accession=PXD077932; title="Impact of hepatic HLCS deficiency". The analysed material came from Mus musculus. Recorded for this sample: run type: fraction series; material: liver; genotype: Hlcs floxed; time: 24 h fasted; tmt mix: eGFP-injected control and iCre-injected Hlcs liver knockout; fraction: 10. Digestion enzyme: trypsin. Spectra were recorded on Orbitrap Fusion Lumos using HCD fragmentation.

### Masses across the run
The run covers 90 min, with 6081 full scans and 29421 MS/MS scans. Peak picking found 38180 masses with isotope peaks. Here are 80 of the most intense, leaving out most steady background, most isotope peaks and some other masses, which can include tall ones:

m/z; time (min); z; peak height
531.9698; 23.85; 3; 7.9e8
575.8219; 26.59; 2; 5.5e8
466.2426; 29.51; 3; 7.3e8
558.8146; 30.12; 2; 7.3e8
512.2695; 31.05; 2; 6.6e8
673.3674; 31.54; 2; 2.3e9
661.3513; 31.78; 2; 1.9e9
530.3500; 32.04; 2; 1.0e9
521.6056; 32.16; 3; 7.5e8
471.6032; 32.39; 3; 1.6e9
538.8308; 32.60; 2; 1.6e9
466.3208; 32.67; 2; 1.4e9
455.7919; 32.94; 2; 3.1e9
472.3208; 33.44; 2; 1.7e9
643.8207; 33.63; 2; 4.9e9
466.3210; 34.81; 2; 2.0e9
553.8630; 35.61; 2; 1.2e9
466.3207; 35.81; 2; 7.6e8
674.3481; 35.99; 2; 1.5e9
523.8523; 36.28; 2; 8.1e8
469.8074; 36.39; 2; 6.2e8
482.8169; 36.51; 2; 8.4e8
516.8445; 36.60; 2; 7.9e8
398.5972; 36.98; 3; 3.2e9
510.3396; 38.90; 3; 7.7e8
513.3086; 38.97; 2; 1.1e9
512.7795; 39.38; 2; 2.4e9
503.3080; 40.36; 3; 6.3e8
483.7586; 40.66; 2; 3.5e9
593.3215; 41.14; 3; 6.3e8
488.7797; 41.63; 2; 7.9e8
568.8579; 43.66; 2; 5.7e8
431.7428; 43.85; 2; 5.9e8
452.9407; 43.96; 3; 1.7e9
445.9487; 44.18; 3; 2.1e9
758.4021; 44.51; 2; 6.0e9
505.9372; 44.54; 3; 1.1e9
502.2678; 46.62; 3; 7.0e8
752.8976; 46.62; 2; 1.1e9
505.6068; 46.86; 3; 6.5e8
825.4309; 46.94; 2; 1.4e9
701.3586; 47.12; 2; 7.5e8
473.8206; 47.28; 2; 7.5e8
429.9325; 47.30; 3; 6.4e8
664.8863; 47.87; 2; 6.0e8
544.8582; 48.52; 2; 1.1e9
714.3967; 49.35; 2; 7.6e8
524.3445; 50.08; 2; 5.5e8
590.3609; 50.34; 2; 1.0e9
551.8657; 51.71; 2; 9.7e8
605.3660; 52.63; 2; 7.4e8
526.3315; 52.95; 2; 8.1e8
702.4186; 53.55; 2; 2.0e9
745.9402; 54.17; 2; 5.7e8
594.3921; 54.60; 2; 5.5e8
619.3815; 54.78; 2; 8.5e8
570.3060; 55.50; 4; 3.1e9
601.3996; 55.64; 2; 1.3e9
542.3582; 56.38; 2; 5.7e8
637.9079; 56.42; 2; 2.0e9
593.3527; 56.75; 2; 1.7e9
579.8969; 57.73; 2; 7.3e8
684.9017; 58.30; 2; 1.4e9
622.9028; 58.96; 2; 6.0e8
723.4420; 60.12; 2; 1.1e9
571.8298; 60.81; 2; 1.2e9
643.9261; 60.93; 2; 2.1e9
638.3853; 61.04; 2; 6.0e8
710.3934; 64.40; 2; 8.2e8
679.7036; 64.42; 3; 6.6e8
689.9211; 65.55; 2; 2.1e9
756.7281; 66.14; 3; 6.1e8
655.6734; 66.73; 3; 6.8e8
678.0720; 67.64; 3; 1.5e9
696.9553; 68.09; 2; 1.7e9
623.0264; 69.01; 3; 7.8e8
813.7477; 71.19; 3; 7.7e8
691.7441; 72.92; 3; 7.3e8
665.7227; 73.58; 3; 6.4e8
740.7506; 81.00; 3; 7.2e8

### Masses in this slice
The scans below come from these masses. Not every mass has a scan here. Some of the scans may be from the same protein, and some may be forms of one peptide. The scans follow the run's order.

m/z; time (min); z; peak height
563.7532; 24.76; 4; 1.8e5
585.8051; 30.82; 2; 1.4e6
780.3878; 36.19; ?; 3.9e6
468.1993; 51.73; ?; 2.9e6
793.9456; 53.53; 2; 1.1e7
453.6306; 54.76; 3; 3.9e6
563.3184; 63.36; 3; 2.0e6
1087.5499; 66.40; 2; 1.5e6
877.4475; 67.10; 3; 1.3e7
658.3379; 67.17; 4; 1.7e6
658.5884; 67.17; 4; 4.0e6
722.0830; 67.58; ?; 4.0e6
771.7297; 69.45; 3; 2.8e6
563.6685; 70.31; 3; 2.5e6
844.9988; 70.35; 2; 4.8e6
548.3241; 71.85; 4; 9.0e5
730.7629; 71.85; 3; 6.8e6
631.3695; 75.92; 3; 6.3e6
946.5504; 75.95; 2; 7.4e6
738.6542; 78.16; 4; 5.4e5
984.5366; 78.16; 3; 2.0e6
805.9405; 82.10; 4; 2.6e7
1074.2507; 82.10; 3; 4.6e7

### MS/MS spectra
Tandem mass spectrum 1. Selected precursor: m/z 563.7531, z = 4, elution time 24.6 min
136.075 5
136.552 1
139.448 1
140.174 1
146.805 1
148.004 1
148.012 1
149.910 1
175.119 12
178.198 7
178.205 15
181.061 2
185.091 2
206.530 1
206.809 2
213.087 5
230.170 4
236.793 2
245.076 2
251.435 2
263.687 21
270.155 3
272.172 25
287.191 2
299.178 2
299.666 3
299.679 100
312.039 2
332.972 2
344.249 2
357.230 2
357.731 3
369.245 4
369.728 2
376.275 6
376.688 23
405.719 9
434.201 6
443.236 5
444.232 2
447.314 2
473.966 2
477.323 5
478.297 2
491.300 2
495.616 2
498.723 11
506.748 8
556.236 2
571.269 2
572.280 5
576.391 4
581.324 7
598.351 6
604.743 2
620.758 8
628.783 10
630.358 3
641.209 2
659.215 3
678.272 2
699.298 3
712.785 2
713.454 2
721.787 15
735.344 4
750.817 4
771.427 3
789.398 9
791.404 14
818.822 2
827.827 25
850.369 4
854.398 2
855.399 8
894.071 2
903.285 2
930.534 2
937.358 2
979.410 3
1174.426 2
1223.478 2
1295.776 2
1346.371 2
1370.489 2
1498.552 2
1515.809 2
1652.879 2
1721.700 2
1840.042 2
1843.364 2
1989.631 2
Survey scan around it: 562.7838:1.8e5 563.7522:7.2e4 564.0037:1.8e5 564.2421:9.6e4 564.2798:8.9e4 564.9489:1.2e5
Peptide: [+229.1629]-RPDPDSDEDEDYERER
Match confidence: 99%
From: Splicing factor 45 (Rbm17, Q8JZX4)
Explained peaks: 175.119: y1, 376.688: y5^2, 434.201: y6^2, 498.723: y7^2, 556.236: y8^2, 620.758: y9^2, 678.272: y10^2, 721.787: y11^2, 827.827: y13^2, 598.351: b3, 299.679: b3^2, 405.719: b5^2, 506.748: b7^2, 571.269: b8^2, 628.783: b9^2, 750.817: b11^2, 443.236: y3-NH3, 572.280: y4-NH3, 735.344: y5-NH3, 850.369: y6-NH3, 979.410: y7-NH3, 1223.478: y9-NH3, 712.785: y11-H2O^2, 818.822: y13-H2O^2, 581.324: b3-NH3, 185.091: internal-PD-CO, 213.087: internal-PD, 245.076: internal-DE, 659.215: internal-PDSDED, 136.075: Imm-Y, 230.170: cleaved tag

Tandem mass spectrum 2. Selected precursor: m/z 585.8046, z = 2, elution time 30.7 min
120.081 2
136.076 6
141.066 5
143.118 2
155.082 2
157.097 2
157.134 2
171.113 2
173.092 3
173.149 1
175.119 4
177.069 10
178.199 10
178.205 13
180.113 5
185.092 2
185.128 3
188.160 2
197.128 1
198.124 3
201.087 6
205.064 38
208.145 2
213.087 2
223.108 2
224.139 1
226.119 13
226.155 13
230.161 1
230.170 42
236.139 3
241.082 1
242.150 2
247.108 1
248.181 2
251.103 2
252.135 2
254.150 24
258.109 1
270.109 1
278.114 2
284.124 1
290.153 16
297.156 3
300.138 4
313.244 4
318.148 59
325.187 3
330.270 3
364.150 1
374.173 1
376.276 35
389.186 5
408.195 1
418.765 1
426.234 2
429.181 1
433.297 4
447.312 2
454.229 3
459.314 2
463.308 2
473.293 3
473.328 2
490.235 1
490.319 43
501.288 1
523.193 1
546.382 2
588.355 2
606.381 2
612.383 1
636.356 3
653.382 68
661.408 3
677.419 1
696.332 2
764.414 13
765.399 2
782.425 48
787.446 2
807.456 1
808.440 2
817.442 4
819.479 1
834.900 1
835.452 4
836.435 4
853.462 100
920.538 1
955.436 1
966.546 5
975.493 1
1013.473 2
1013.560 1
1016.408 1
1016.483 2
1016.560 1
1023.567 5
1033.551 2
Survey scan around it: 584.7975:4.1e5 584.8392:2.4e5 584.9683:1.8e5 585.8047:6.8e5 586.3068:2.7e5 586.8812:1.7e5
Peptide: M[+15.9949]GIAEYNK[+229.1629]
Match confidence: 99%
From: Isoleucine--tRNA ligase, cytoplasmic (Iars1, Q8BU30)
Explained peaks: 376.276: y1, 490.319: y2, 653.382: y3, 782.425: y4, 853.462: y5, 966.546: y6, 1023.567: y7, 205.064: b2, 318.148: b3, 389.186: b4, 473.293: y2-NH3, 636.356: y3-NH3, 764.414: y4-H2O, 765.399: y4-NH3, 835.452: y5-H2O, 836.435: y5-NH3, 141.066: b2-CH4SO, 254.150: b3-CH4SO, 300.138: b3-H2O, 325.187: b4-CH4SO, 454.229: b5-CH4SO, 177.069: a2, 290.153: a3, 143.118: internal-GI-CO, 157.134: internal-IA-CO, 171.113: internal-GI, 173.092: internal-AE-CO, 185.128: internal-IA, 201.087: internal-AE, 242.150: internal-GIA, 278.114: internal-YN, 364.150: internal-AEY, 136.076: Imm-Y, 230.170: cleaved tag

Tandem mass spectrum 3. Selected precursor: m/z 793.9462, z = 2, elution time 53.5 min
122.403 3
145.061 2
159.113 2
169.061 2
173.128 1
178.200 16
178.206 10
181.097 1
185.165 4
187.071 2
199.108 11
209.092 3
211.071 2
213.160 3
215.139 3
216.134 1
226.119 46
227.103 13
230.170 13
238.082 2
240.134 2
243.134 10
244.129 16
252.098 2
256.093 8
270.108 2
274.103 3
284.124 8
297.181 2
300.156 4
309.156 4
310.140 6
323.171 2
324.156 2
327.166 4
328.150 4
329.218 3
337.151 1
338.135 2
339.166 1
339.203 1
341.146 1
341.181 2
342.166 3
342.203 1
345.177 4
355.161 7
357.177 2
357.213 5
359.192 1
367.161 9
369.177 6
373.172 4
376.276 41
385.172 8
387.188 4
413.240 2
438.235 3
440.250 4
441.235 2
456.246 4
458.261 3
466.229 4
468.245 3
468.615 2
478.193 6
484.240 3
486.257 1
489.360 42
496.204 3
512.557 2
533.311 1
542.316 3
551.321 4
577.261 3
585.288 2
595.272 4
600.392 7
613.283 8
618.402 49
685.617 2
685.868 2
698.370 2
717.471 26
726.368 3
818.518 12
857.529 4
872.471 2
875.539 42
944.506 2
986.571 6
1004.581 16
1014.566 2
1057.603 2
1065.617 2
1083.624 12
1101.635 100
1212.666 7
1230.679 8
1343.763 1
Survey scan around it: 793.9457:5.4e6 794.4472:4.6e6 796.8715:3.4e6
Peptide: GSVLEPEGTVEIK[+229.1629]
Match confidence: 99%
From: Acetyl-CoA carboxylase 1 (Acaca, Q5SWU9)
Explained peaks: 376.276: y1, 489.360: y2, 618.402: y3, 717.471: y4, 818.518: y5, 875.539: y6, 1004.581: y7, 1101.635: y8, 551.321: y8^2, 1230.679: y9, 1343.763: y10, 145.061: b2, 244.129: b3, 357.213: b4, 486.257: b5, 600.392: y3-H2O, 857.529: y6-H2O, 986.571: y7-H2O, 1083.624: y8-H2O, 542.316: y8-H2O^2, 1212.666: y9-H2O, 226.119: b3-H2O, 339.203: b4-H2O, 468.245: b5-H2O, 216.134: a3, 329.218: a4, 458.261: a5, 169.061: internal-EG-H2O, 185.165: internal-VL-CO, 187.071: internal-EG, 199.108: internal-EP-CO, 209.092: internal-EP-H2O, 213.160: internal-VL, 215.139: internal-LE-CO, 227.103: internal-EP, 243.134: internal-LE, 284.124: internal-PEG, 342.203: internal-VLE, 385.172: internal-PEGT, 387.188: internal-EGTV, 484.240: internal-PEGTV, 613.283: internal-PEGTVE, 230.170: cleaved tag

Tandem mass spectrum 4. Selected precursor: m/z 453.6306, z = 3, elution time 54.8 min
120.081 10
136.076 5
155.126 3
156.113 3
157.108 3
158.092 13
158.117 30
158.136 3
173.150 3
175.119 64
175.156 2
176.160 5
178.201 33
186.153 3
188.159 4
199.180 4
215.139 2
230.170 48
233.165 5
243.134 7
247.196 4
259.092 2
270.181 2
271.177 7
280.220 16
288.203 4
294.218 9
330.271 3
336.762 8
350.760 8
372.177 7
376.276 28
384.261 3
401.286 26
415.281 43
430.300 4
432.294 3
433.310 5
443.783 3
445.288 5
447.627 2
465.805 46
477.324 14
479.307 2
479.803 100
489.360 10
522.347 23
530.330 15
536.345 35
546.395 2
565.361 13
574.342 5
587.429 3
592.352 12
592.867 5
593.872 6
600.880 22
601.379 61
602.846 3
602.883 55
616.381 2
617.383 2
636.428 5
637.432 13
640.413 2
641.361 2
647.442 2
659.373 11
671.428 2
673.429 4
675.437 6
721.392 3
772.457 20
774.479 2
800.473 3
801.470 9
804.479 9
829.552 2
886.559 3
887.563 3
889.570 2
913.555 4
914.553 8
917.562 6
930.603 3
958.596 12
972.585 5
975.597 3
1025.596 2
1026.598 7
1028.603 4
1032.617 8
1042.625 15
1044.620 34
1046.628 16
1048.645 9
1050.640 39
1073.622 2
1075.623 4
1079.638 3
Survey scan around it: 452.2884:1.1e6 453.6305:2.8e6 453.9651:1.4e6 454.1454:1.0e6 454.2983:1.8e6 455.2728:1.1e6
Peptide: [+229.1629]-K[+229.1629]LEEILR
Match confidence: 50%
Other contenders: [+229.1629]-K[+229.1629]LEELIR, probability 50%
From: Centromere-associated protein E (Cenpe, Q6RT24) (or a close relative)
Explained peaks, assuming the first: 175.119: y1, 288.203: y2, 401.286: y3, 530.330: y4, 659.373: y5, 772.457: y6, 587.429: b1, 294.218: b1^2, 350.760: b2^2, 829.552: b3, 415.281: b3^2, 958.596: b4, 479.803: b4^2, 536.345: b5^2, 157.108: y1-H2O, 158.092: y1-NH3, 271.177: y2-NH3, 384.261: y3-NH3, 641.361: y5-H2O, 930.603: a4, 447.627: precursor-H2O^3, 372.177: internal-LEE, 230.170: cleaved tag

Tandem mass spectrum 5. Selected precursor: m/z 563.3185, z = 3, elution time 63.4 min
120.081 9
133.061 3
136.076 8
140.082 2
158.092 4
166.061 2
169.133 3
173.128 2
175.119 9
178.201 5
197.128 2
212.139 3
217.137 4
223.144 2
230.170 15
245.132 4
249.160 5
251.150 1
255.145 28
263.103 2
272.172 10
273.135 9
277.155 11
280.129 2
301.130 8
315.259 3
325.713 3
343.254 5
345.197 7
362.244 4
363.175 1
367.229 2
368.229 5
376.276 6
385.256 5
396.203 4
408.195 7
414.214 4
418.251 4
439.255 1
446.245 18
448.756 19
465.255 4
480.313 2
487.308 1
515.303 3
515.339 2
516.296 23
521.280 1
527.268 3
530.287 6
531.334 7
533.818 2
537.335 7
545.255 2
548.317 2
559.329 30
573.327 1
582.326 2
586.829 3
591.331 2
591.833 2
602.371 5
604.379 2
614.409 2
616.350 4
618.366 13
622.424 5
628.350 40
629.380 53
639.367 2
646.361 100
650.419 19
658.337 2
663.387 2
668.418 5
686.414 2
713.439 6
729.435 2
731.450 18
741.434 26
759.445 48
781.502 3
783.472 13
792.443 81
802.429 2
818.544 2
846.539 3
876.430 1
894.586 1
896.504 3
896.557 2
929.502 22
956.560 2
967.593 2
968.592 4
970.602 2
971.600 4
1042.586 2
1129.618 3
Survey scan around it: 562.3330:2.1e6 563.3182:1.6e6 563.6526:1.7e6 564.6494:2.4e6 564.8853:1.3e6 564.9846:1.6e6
Peptide: [+229.1629]-DTLSIHYLMLPR
Match confidence: 99%
From: Isoleucine--tRNA ligase, cytoplasmic (Iars1, Q8BU30)
Explained peaks: 175.119: y1, 272.172: y2, 385.256: y3, 516.296: y4, 629.380: y5, 792.443: y6, 929.502: y7, 465.255: y7^2, 1042.586: y8, 1129.618: y9, 345.197: b1, 446.245: b2, 559.329: b3, 646.361: b4, 759.445: b5, 896.504: b6, 448.756: b6^2, 530.287: b7^2, 586.829: b8^2, 158.092: y1-NH3, 255.145: y2-NH3, 368.229: y3-NH3, 628.350: b4-H2O, 741.434: b5-H2O, 521.280: b7-H2O^2, 418.251: a2, 531.334: a3, 618.366: a4, 731.450: a5, 217.137: internal-LM-CO, 245.132: internal-LM, 249.160: internal-YL-CO, 251.150: internal-IH, 273.135: internal-HY-CO, 277.155: internal-YL, 301.130: internal-HY, 408.195: internal-YLM, 414.214: internal-IHY, 545.255: internal-HYLM, 136.076: Imm-Y, 230.170: cleaved tag

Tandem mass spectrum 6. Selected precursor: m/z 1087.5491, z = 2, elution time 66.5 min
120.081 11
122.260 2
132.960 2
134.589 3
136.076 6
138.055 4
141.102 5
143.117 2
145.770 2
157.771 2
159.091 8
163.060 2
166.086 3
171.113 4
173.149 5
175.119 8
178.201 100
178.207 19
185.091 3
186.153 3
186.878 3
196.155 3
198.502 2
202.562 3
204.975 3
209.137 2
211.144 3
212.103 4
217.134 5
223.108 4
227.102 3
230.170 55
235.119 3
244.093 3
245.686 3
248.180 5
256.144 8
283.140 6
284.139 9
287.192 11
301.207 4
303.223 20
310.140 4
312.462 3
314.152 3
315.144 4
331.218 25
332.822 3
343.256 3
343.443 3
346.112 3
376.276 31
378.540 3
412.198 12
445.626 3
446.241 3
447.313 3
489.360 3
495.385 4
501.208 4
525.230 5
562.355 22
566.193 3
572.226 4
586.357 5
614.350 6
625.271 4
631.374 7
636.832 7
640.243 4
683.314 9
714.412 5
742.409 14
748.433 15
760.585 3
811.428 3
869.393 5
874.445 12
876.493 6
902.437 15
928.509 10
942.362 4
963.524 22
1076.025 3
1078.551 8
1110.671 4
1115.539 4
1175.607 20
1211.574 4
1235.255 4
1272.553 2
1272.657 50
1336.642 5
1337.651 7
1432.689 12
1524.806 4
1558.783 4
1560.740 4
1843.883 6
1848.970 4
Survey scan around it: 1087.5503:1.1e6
Peptide: [+229.1629]-TPWQC[+57.0215]PPDSQWWK[+229.1629]
Match confidence: 99%
From: 2-hydroxyacyl-CoA lyase 1 (Hacl1, Q9QXE0)
Explained peaks: 376.276: y1, 562.355: y2, 748.433: y3, 876.493: y4, 963.524: y5, 1078.551: y6, 1175.607: y7, 1272.657: y8, 636.832: y8^2, 1432.689: y9, 1560.740: y10, 1843.883: y12, 331.218: b1, 614.350: b3, 742.409: b4, 902.437: b5, 1211.574: b8, 303.223: a1, 586.357: a3, 714.412: a4, 874.445: a5, 310.140: internal-PPD, 412.198: internal-PWQ, 525.230: internal-PPDSQ, 572.226: internal-PWQC[+57.0215], 159.091: Imm-W, 230.170: cleaved tag

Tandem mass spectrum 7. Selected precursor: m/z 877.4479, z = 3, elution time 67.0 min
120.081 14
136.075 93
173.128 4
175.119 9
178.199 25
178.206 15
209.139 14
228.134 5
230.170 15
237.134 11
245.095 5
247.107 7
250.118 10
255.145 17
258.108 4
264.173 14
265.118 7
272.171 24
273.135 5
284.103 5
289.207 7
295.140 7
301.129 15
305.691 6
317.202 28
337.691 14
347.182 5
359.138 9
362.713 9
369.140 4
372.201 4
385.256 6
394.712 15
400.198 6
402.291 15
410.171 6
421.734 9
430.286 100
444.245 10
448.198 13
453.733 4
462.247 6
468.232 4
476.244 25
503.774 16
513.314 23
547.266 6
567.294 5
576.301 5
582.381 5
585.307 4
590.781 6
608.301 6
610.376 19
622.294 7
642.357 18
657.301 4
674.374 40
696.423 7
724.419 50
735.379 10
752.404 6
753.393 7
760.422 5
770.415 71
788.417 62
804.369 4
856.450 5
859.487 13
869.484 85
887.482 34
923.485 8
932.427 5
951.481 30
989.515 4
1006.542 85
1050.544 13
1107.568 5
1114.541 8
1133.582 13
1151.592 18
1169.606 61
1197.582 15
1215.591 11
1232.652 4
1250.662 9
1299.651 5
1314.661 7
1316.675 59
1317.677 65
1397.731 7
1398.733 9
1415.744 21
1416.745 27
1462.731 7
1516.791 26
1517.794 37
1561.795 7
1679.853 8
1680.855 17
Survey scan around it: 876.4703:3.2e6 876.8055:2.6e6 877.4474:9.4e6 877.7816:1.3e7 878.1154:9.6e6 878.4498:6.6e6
Peptide: [+229.1629]-SLPM[+15.9949]NYYTVFYHVQEQLPR
Match confidence: 99%
From: 2-hydroxyacyl-CoA lyase 1 (Hacl1, Q9QXE0)
Explained peaks: 175.119: y1, 272.171: y2, 385.256: y3, 513.314: y4, 642.357: y5, 770.415: y6, 869.484: y7, 1006.542: y8, 503.774: y8^2, 1169.606: y9, 585.307: y9^2, 1316.675: y10, 1415.744: y11, 1516.791: y12, 1679.853: y13, 317.202: b1, 430.286: b2, 674.374: b4, 788.417: b5, 951.481: b6, 1114.541: b7, 1215.591: b8, 1314.661: b9, 255.145: y2-NH3, 752.404: y6-H2O, 753.393: y6-NH3, 989.515: y8-NH3, 1151.592: y9-H2O, 576.301: y9-H2O^2, 1299.651: y10-NH3, 1397.731: y11-H2O, 610.376: b4-CH4SO, 724.419: b5-CH4SO, 887.482: b6-CH4SO, 1050.544: b7-CH4SO, 1197.582: b8-H2O, 1250.662: b9-CH4SO, 289.207: a1, 402.291: a2, 760.422: a5, 923.485: a6, 209.139: internal-HV-CO, 228.134: internal-VQ, 237.134: internal-HV, 245.095: internal-PM[+15.9949], 247.107: internal-YT-H2O, 258.108: internal-QE, 265.118: internal-YT, 273.135: internal-YH-CO, 301.129: internal-YH, 359.138: internal-PM[+15.9949]N, 400.198: internal-YHV, 448.198: internal-FYH, 547.266: internal-VFYH, 120.081: Imm-F, 136.075: Imm-Y, 230.170: cleaved tag, 1317.677: y10 isotope, 1398.733: y11-H2O isotope, 1416.745: y11 isotope, 1517.794: y12 isotope, 1680.855: y13 isotope

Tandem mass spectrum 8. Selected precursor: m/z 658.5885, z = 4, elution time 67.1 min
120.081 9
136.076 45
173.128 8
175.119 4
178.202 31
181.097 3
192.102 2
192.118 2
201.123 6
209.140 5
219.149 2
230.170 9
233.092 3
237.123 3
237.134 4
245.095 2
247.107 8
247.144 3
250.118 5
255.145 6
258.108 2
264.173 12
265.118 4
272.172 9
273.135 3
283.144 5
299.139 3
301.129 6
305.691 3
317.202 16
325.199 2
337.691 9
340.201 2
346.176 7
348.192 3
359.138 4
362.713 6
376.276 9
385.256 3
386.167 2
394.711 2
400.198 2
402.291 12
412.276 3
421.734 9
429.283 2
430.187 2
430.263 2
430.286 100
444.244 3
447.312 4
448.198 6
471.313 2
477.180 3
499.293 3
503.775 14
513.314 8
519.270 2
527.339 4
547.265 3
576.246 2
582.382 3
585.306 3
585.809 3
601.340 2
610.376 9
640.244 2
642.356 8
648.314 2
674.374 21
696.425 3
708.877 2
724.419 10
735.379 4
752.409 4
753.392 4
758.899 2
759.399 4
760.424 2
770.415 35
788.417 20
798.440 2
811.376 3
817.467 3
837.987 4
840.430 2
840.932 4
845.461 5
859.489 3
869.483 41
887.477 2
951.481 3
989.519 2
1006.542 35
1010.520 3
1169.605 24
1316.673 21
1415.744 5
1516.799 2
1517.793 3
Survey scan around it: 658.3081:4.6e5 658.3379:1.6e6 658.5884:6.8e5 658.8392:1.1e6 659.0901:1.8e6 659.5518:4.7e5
Peptide: [+229.1629]-SLPM[+15.9949]NYYTVFYHVQEQLPR isolated at M+1
Match confidence: 99%
From: 2-hydroxyacyl-CoA lyase 1 (Hacl1, Q9QXE0)
Explained peaks: 175.119: y1, 272.172: y2, 385.256: y3, 513.314: y4, 642.356: y5, 770.415: y6, 869.483: y7, 1006.542: y8, 503.775: y8^2, 1169.605: y9, 585.306: y9^2, 1316.673: y10, 1415.744: y11, 1516.799: y12, 758.899: y12^2, 840.430: y13^2, 317.202: b1, 430.286: b2, 527.339: b3, 674.374: b4, 788.417: b5, 951.481: b6, 255.145: y2-NH3, 752.409: y6-H2O, 753.392: y6-NH3, 989.519: y8-NH3, 412.276: b2-H2O, 610.376: b4-CH4SO, 724.419: b5-CH4SO, 887.477: b6-CH4SO, 402.291: a2, 760.424: a5, 173.128: internal-TV-CO, 201.123: internal-TV, 209.140: internal-HV-CO, 219.149: internal-VF-CO, 237.123: internal-YT-CO, 237.134: internal-HV, 245.095: internal-PM[+15.9949], 247.107: internal-YT-H2O, 247.144: internal-VF, 258.108: internal-QE, 265.118: internal-YT, 273.135: internal-YH-CO, 301.129: internal-YH, 348.192: internal-TVF, 359.138: internal-PM[+15.9949]N, 386.167: internal-QEQ, 400.198: internal-YHV, 448.198: internal-FYH, 547.265: internal-VFYH, 120.081: Imm-F, 136.076: Imm-Y, 230.170: cleaved tag, 585.809: y9^2 isotope, 759.399: y12^2 isotope, 840.932: y13^2 isotope, 1517.793: y12 isotope

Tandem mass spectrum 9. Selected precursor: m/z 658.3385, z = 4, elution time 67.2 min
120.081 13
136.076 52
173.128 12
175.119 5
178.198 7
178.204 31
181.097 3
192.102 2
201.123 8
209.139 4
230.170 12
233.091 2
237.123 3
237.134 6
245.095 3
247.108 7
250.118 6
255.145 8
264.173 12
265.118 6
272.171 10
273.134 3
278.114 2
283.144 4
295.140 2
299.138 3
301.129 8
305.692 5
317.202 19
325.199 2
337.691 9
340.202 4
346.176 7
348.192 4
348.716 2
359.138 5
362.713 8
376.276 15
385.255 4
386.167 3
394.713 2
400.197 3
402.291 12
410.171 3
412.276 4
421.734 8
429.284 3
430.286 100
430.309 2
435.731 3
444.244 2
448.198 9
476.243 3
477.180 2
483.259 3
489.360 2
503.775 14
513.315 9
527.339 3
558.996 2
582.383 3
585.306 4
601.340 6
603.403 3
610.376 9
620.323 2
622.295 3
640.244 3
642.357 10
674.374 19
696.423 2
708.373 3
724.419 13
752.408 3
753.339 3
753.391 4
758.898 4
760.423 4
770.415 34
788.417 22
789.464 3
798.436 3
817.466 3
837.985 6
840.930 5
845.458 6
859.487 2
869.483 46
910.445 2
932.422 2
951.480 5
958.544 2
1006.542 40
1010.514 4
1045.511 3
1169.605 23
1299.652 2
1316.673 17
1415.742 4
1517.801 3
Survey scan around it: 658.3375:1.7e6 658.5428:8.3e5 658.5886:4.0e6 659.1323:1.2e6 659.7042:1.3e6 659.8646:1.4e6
The same neutral mass as scan 7, at another charge and at about the same time. Shared peaks include that scan's y6, y7, y8, y8^2, y9, y9^2, y10 and y11.
Peptide: [+229.1629]-SLPM[+15.9949]NYYTVFYHVQEQLPR
Match confidence: 99%
From: 2-hydroxyacyl-CoA lyase 1 (Hacl1, Q9QXE0)
Explained peaks: 175.119: y1, 272.171: y2, 385.255: y3, 513.315: y4, 642.357: y5, 770.415: y6, 869.483: y7, 1006.542: y8, 503.775: y8^2, 1169.605: y9, 585.306: y9^2, 1316.673: y10, 1415.742: y11, 708.373: y11^2, 758.898: y12^2, 317.202: b1, 430.286: b2, 527.339: b3, 674.374: b4, 788.417: b5, 951.480: b6, 255.145: y2-NH3, 752.408: y6-H2O, 753.391: y6-NH3, 1299.652: y10-NH3, 412.276: b2-H2O, 610.376: b4-CH4SO, 724.419: b5-CH4SO, 402.291: a2, 760.423: a5, 173.128: internal-TV-CO, 201.123: internal-TV, 209.139: internal-HV-CO, 237.123: internal-YT-CO, 237.134: internal-HV, 245.095: internal-PM[+15.9949], 247.108: internal-YT-H2O, 250.118: internal-NY-CO, 265.118: internal-YT, 273.134: internal-YH-CO, 278.114: internal-NY, 301.129: internal-YH, 348.192: internal-TVF, 359.138: internal-PM[+15.9949]N, 386.167: internal-QEQ, 400.197: internal-YHV, 448.198: internal-FYH, 120.081: Imm-F, 136.076: Imm-Y, 230.170: cleaved tag

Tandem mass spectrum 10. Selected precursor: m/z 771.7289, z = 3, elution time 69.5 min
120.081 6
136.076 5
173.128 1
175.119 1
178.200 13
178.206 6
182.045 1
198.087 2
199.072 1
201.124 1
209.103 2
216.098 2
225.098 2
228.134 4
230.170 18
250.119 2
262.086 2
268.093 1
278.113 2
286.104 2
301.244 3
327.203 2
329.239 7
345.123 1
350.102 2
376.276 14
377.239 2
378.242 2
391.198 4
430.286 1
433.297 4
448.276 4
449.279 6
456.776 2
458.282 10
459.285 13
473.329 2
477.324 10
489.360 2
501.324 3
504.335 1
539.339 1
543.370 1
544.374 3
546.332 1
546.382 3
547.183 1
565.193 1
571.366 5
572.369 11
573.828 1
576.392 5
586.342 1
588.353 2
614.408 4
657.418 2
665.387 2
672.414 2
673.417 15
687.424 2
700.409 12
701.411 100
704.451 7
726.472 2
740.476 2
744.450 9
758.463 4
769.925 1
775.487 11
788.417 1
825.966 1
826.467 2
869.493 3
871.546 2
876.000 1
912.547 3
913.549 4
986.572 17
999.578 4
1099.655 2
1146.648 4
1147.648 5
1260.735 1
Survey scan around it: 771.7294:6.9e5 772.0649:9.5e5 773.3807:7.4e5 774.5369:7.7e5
Peptide: SDM[+15.9949]NTVLNYIFSHAQVTK[+229.1629]
Match confidence: 99%
From: Acetyl-CoA carboxylase 1 (Acaca, Q5SWU9)
Explained peaks: 376.276: y1, 477.324: y2, 576.392: y3, 704.451: y4, 775.487: y5, 912.547: y6, 456.776: y6^2, 999.578: y7, 1146.648: y8, 573.828: y8^2, 350.102: b3, 565.193: b5, 687.424: y4-NH3, 758.463: y5-NH3, 286.104: b3-CH4SO, 547.183: b5-H2O, 120.081: Imm-F, 136.076: Imm-Y, 230.170: cleaved tag, 1147.648: y8 isotope

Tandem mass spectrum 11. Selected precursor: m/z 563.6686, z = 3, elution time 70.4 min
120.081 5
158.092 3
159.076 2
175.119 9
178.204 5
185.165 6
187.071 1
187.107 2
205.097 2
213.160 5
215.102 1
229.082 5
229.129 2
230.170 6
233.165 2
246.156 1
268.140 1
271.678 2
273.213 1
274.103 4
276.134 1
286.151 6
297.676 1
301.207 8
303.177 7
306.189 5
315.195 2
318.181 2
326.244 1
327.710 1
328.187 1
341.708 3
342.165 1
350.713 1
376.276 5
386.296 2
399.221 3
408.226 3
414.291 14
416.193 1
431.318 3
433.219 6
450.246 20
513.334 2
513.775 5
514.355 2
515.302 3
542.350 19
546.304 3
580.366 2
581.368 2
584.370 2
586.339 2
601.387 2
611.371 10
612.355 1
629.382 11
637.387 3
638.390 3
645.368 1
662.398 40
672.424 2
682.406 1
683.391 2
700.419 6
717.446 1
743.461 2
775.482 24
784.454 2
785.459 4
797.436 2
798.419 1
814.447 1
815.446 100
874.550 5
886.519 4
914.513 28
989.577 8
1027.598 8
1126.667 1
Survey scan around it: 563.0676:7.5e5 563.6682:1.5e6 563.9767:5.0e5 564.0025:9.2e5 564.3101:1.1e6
Peptide: [+229.1629]-ALQSADVIVLFGAR
Match confidence: 99%
From: 2-hydroxyacyl-CoA lyase 1 (Hacl1, Q9QXE0)
Explained peaks: 175.119: y1, 246.156: y2, 303.177: y3, 450.246: y4, 662.398: y6, 775.482: y7, 874.550: y8, 989.577: y9, 301.207: b1, 414.291: b2, 542.350: b3, 629.382: b4, 700.419: b5, 815.446: b6, 914.513: b7, 1027.598: b8, 1126.667: b9, 158.092: y1-NH3, 229.129: y2-NH3, 286.151: y3-NH3, 433.219: y4-NH3, 546.304: y5-NH3, 645.368: y6-NH3, 611.371: b4-H2O, 612.355: b4-NH3, 682.406: b5-H2O, 683.391: b5-NH3, 797.436: b6-H2O, 798.419: b6-NH3, 273.213: a1, 386.296: a2, 514.355: a3, 601.387: a4, 672.424: a5, 886.519: a7, 159.076: internal-SA, 185.165: internal-VI-CO, 187.071: internal-AD, 187.107: internal-DV-CO, 205.097: internal-FG, 213.160: internal-VI, 215.102: internal-DV, 274.103: internal-SAD, 276.134: internal-FGA, 318.181: internal-LFG, 326.244: internal-IVL, 328.187: internal-DVI, 399.221: internal-ADVI, 120.081: Imm-F, 230.170: cleaved tag

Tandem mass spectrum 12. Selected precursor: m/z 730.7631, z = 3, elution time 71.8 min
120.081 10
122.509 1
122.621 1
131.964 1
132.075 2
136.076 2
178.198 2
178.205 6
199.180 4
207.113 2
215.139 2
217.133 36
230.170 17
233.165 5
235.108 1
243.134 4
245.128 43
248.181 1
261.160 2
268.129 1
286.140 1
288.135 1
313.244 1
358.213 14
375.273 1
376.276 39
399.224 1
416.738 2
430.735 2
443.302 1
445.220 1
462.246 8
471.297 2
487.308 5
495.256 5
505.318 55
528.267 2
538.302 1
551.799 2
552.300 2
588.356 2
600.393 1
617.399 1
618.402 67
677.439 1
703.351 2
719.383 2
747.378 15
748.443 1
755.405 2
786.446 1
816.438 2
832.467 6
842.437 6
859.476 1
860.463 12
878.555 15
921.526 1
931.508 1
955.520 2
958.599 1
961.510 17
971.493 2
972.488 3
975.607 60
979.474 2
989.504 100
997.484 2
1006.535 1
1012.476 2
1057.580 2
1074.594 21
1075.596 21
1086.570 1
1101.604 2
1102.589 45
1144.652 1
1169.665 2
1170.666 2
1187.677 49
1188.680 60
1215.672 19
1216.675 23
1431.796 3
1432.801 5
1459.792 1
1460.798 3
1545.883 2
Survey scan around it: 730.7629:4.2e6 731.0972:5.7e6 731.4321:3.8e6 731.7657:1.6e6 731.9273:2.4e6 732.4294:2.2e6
Peptide: FSARPSTIELIPFIIEK[+229.1629]
Match confidence: 99%
From: 2-hydroxyacyl-CoA lyase 1 (Hacl1, Q9QXE0)
Explained peaks: 376.276: y1, 505.318: y2, 618.402: y3, 878.555: y5, 975.607: y6, 235.108: b2, 462.246: b4, 747.378: b7, 860.463: b8, 430.735: b8^2, 989.504: b9, 495.256: b9^2, 1102.589: b10, 551.799: b10^2, 1215.672: b11, 1459.792: b13, 487.308: y2-H2O, 600.393: y3-H2O, 288.135: b3-H2O, 445.220: b4-NH3, 971.493: b9-H2O, 972.488: b9-NH3, 207.113: a2, 719.383: a7, 832.467: a8, 961.510: a9, 1074.594: a10, 1187.677: a11, 1431.796: a13, 215.139: internal-TI, 217.133: internal-PF-CO, 233.165: internal-FI-CO, 243.134: internal-IE, 245.128: internal-PF, 261.160: internal-FI, 268.129: internal-PST-H2O, 286.140: internal-PST, 358.213: internal-IPF, 399.224: internal-PSTI, 471.297: internal-LIPF, 528.267: internal-PSTIE, 120.081: Imm-F, 230.170: cleaved tag, 552.300: b10^2 isotope, 1075.596: a10 isotope, 1188.680: a11 isotope, 1216.675: b11 isotope

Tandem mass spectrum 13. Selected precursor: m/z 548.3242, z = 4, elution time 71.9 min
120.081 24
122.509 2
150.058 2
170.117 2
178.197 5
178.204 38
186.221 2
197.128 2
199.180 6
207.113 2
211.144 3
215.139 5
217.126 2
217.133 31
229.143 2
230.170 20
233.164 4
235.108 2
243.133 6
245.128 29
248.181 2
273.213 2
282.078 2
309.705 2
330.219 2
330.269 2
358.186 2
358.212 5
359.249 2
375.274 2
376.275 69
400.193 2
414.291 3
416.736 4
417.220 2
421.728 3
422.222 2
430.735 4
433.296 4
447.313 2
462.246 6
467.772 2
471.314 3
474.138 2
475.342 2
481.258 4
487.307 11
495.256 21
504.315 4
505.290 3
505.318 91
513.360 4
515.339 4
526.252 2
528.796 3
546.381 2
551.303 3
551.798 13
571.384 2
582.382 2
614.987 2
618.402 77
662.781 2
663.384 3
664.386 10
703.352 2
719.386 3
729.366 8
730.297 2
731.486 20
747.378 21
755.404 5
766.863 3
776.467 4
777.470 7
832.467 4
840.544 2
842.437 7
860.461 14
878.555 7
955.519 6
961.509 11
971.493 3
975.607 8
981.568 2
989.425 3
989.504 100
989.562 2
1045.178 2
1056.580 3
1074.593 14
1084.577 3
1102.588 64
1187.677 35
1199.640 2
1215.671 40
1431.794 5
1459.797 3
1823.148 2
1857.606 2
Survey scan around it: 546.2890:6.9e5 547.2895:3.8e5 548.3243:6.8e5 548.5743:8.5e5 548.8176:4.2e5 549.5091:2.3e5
The same neutral mass as scan 12, at another charge and at about the same time. Shared peaks include scan 12's b10^2, b11, b13, y1, y2, y3, y5 and y6.
Peptide: FSARPSTIELIPFIIEK[+229.1629]
Match confidence: 99%
From: 2-hydroxyacyl-CoA lyase 1 (Hacl1, Q9QXE0)
Explained peaks: 376.275: y1, 505.318: y2, 618.402: y3, 309.705: y3^2, 731.486: y4, 878.555: y5, 975.607: y6, 235.108: b2, 462.246: b4, 747.378: b7, 860.461: b8, 430.735: b8^2, 989.504: b9, 495.256: b9^2, 1102.588: b10, 551.798: b10^2, 1215.671: b11, 1459.797: b13, 359.249: y1-NH3, 487.307: y2-H2O, 729.366: b7-H2O, 421.728: b8-H2O^2, 422.222: b8-NH3^2, 971.493: b9-H2O, 1084.577: b10-H2O, 207.113: a2, 719.386: a7, 832.467: a8, 961.509: a9, 1074.593: a10, 1187.677: a11, 1431.794: a13, 197.128: internal-TI-H2O, 211.144: internal-IP, 215.139: internal-TI, 217.133: internal-PF-CO, 243.133: internal-IE, 245.128: internal-PF, 358.212: internal-IPF, 120.081: Imm-F, 230.170: cleaved tag

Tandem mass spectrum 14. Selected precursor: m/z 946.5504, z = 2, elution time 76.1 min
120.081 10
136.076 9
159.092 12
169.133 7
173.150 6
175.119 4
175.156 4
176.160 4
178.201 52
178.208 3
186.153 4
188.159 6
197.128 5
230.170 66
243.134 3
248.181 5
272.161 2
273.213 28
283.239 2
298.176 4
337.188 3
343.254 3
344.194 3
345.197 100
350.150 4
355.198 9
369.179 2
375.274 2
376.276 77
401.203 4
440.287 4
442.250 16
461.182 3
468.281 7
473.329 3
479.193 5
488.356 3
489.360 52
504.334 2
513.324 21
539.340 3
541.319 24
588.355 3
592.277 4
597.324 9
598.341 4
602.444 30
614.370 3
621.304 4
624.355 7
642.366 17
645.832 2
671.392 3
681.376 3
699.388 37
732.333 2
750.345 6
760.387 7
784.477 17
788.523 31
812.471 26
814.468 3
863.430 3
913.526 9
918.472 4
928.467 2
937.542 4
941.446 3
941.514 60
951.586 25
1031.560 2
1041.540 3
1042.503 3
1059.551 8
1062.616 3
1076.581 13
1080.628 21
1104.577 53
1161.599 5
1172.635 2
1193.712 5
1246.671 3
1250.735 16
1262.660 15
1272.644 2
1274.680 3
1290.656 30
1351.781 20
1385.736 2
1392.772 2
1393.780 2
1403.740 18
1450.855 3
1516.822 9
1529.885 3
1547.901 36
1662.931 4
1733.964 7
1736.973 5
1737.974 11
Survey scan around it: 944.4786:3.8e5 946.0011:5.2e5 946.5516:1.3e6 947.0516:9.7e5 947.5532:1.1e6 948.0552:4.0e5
Peptide: [+229.1629]-DPVTGIEYWIIK[+229.1629]
Match confidence: 99%
From: Dipeptidyl peptidase 1 (Ctsc, P97821)
Explained peaks: 376.276: y1, 489.360: y2, 602.444: y3, 788.523: y4, 951.586: y5, 1080.628: y6, 1193.712: y7, 1250.735: y8, 1351.781: y9, 1450.855: y10, 1547.901: y11, 345.197: b1, 442.250: b2, 541.319: b3, 642.366: b4, 699.388: b5, 812.471: b6, 941.514: b7, 1104.577: b8, 1290.656: b9, 1403.740: b10, 1516.822: b11, 1062.616: y6-H2O, 588.355: y7-H2O^2, 1529.885: y11-H2O, 624.355: b4-H2O, 681.376: b5-H2O, 1272.644: b9-H2O, 1385.736: b10-H2O, 513.324: a3, 614.370: a4, 671.392: a5, 784.477: a6, 1076.581: a8, 1262.660: a9, 937.542: precursor-H2O^2, 169.133: internal-PV-CO, 197.128: internal-PV, 243.134: internal-IE, 272.161: internal-TGI, 298.176: internal-PVT, 350.150: internal-YW, 355.198: internal-PVTG, 401.203: internal-TGIE, 461.182: internal-EYW-H2O, 468.281: internal-PVTGI, 479.193: internal-EYW, 592.277: internal-IEYW, 597.324: internal-PVTGIE, 136.076: Imm-Y, 159.092: Imm-W, 230.170: cleaved tag

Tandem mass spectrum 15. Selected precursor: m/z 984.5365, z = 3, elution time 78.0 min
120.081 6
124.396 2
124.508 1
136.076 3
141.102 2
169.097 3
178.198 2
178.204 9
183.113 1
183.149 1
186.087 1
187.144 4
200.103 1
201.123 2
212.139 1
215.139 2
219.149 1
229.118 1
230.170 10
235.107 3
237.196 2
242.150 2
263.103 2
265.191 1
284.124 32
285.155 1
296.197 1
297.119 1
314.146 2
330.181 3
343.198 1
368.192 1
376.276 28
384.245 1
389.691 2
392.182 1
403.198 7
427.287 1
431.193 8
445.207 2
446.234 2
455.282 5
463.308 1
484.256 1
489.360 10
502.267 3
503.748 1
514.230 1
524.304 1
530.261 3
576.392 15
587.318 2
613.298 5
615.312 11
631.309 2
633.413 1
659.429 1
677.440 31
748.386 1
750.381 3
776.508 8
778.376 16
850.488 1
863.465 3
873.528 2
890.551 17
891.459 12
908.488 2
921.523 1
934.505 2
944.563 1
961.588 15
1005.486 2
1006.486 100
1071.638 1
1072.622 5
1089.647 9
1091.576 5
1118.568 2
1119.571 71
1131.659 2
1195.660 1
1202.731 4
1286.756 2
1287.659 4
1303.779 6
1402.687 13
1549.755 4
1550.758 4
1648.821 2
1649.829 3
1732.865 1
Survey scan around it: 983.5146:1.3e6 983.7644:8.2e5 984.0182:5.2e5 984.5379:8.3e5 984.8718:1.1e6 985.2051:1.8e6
Peptide: [+229.1629]-PGAC[+57.0215]YIDIPADFVTLQANVTSIK[+229.1629]
Match confidence: 99%
From: 2-hydroxyacyl-CoA lyase 1 (Hacl1, Q9QXE0)
Explained peaks: 376.276: y1, 489.360: y2, 576.392: y3, 677.440: y4, 776.508: y5, 890.551: y6, 961.588: y7, 1089.647: y8, 1202.731: y9, 1303.779: y10, 384.245: b2, 455.282: b3, 615.312: b4, 778.376: b5, 891.459: b6, 1006.486: b7, 1119.571: b8, 1287.659: b10, 1402.687: b11, 1549.755: b12, 1648.821: b13, 659.429: y4-H2O, 873.528: y6-NH3, 944.563: y7-NH3, 1071.638: y8-H2O, 1072.622: y8-NH3, 1286.756: y10-NH3, 427.287: a3, 587.318: a4, 750.381: a5, 863.465: a6, 1091.576: a8, 141.102: internal-PA-CO, 169.097: internal-PA, 183.113: internal-VT-H2O, 186.087: internal-AN, 187.144: internal-TL-CO, 200.103: internal-QA, 201.123: internal-VT, 215.139: internal-TL, 229.118: internal-ID, 235.107: internal-DF-CO, 242.150: internal-LQ, 263.103: internal-DF, 284.124: internal-PAD, 285.155: internal-ANV, 314.146: internal-QAN, 343.198: internal-TLQ, 392.182: internal-YID, 431.193: internal-PADF, 530.261: internal-PADFV, 631.309: internal-PADFVT, 120.081: Imm-F, 136.076: Imm-Y, 230.170: cleaved tag, 1550.758: b12 isotope, 1649.829: b13 isotope

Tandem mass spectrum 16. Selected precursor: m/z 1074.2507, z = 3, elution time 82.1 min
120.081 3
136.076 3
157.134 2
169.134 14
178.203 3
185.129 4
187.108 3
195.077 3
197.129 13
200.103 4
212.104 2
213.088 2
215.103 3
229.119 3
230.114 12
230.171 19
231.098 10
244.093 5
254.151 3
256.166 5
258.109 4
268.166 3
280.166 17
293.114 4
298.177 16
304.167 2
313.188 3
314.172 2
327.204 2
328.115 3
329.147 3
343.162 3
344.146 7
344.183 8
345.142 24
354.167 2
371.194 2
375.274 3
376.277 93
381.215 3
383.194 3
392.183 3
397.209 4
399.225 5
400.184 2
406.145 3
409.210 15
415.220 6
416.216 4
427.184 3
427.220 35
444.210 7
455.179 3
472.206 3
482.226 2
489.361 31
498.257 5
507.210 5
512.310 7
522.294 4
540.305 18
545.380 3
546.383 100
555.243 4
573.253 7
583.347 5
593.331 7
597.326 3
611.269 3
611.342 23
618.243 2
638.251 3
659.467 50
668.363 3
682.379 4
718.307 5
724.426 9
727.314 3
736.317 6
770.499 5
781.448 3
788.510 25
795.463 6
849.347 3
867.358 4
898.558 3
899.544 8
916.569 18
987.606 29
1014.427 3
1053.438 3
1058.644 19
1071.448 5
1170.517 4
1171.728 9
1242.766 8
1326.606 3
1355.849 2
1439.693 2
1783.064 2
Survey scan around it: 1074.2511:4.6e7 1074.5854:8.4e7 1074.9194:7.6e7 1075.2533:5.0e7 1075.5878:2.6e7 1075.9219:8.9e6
Peptide: TQDVEYMFGVVGIPVTEIALAAQELGIK[+229.1629]
Match confidence: 99%
From: 2-hydroxyacyl-CoA lyase 1 (Hacl1, Q9QXE0)
Explained peaks: 376.277: y1, 489.361: y2, 546.383: y3, 659.467: y4, 788.510: y5, 916.569: y6, 987.606: y7, 1058.644: y8, 1171.728: y9, 1242.766: y10, 1355.849: y11, 230.114: b2, 345.142: b3, 444.210: b4, 573.253: b5, 736.317: b6, 867.358: b7, 1014.427: b8, 1071.448: b9, 1170.517: b10, 1326.606: b12, 1439.693: b13, 770.499: y5-H2O, 898.558: y6-H2O, 899.544: y6-NH3, 212.104: b2-H2O, 213.088: b2-NH3, 328.115: b3-NH3, 427.184: b4-NH3, 555.243: b5-H2O, 718.307: b6-H2O, 849.347: b7-H2O, 1053.438: b9-H2O, 416.216: a4, 157.134: internal-IA-CO, 169.134: internal-PV-CO, 185.129: internal-IA, 187.108: internal-DV-CO, 197.129: internal-PV, 200.103: internal-AQ, 215.103: internal-DV, 229.119: internal-VE, 231.098: internal-TE, 244.093: internal-QD, 256.166: internal-GVV, 258.109: internal-QE, 268.166: internal-GIP, 280.166: internal-PVT-H2O, 293.114: internal-EY, 298.177: internal-PVT, 304.167: internal-FGV, 313.188: internal-GVVG, 314.172: internal-EIA, 327.204: internal-ALAA, 329.147: internal-AQE, 343.162: internal-QDV, 344.146: internal-DVE, 344.183: internal-TEI, 371.194: internal-QEL, 392.183: internal-VEY, 400.184: internal-AAQE, 415.220: internal-TEIA, 427.220: internal-PVTE, 472.206: internal-QDVE, 507.210: internal-DVEY, 540.305: internal-PVTEI, 611.342: internal-PVTEIA, 120.081: Imm-F, 136.076: Imm-Y, 230.171: cleaved tag

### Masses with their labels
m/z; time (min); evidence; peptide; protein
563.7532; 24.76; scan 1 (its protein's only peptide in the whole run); [+229.1629]-RPDPDSDEDEDYERER; Rbm17 (rests on one peptide)
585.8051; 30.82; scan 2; M[+15.9949]GIAEYNK[+229.1629]; Iars1
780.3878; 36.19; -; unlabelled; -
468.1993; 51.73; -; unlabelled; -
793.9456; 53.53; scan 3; GSVLEPEGTVEIK[+229.1629]; Acaca
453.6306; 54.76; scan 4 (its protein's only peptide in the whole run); [+229.1629]-K[+229.1629]LEEILR (I or L uncertain); Cenpe (or a close relative) (rests on one peptide)
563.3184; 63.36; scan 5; [+229.1629]-DTLSIHYLMLPR; Iars1
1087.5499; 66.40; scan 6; [+229.1629]-TPWQC[+57.0215]PPDSQWWK[+229.1629]; Hacl1
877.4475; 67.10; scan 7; [+229.1629]-SLPM[+15.9949]NYYTVFYHVQEQLPR; Hacl1
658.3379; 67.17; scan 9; [+229.1629]-SLPM[+15.9949]NYYTVFYHVQEQLPR; Hacl1
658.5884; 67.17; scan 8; [+229.1629]-SLPM[+15.9949]NYYTVFYHVQEQLPR isolated at M+1; Hacl1
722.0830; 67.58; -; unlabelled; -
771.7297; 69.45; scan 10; SDM[+15.9949]NTVLNYIFSHAQVTK[+229.1629]; Acaca
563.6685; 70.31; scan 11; [+229.1629]-ALQSADVIVLFGAR; Hacl1
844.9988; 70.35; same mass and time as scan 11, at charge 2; [+229.1629]-ALQSADVIVLFGAR; Hacl1
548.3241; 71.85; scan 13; FSARPSTIELIPFIIEK[+229.1629]; Hacl1
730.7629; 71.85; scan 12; FSARPSTIELIPFIIEK[+229.1629]; Hacl1
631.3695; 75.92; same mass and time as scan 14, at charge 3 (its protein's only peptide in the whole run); [+229.1629]-DPVTGIEYWIIK[+229.1629]; Ctsc (rests on one peptide)
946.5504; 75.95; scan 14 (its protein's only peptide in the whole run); [+229.1629]-DPVTGIEYWIIK[+229.1629]; Ctsc (rests on one peptide)
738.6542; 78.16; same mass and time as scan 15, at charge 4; [+229.1629]-PGAC[+57.0215]YIDIPADFVTLQANVTSIK[+229.1629]; Hacl1
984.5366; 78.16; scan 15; [+229.1629]-PGAC[+57.0215]YIDIPADFVTLQANVTSIK[+229.1629]; Hacl1
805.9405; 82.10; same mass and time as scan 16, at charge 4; TQDVEYMFGVVGIPVTEIALAAQELGIK[+229.1629]; Hacl1
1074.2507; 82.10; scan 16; TQDVEYMFGVVGIPVTEIALAAQELGIK[+229.1629]; Hacl1

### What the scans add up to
- Scans 2 and 5: 2 peptides of Isoleucine--tRNA ligase, cytoplasmic (Iars1, Q8BU30). These scans cover residues 111-118 and 797-808 of its 1262 residues.
- Scans 3 and 10: 2 peptides of Acetyl-CoA carboxylase 1 (Acaca, Q5SWU9). These scans cover residues 1018-1035 and 2114-2126 of its 2345 residues.
- Scans 6, 7, 8, 9, 11, 12, 13, 15 and 16: 6 peptides of 2-hydroxyacyl-CoA lyase 1 (Hacl1, Q9QXE0). These scans cover residues 29-56, 140-156, 166-188, 272-285, 342-354 and 375-393 of its 581 residues.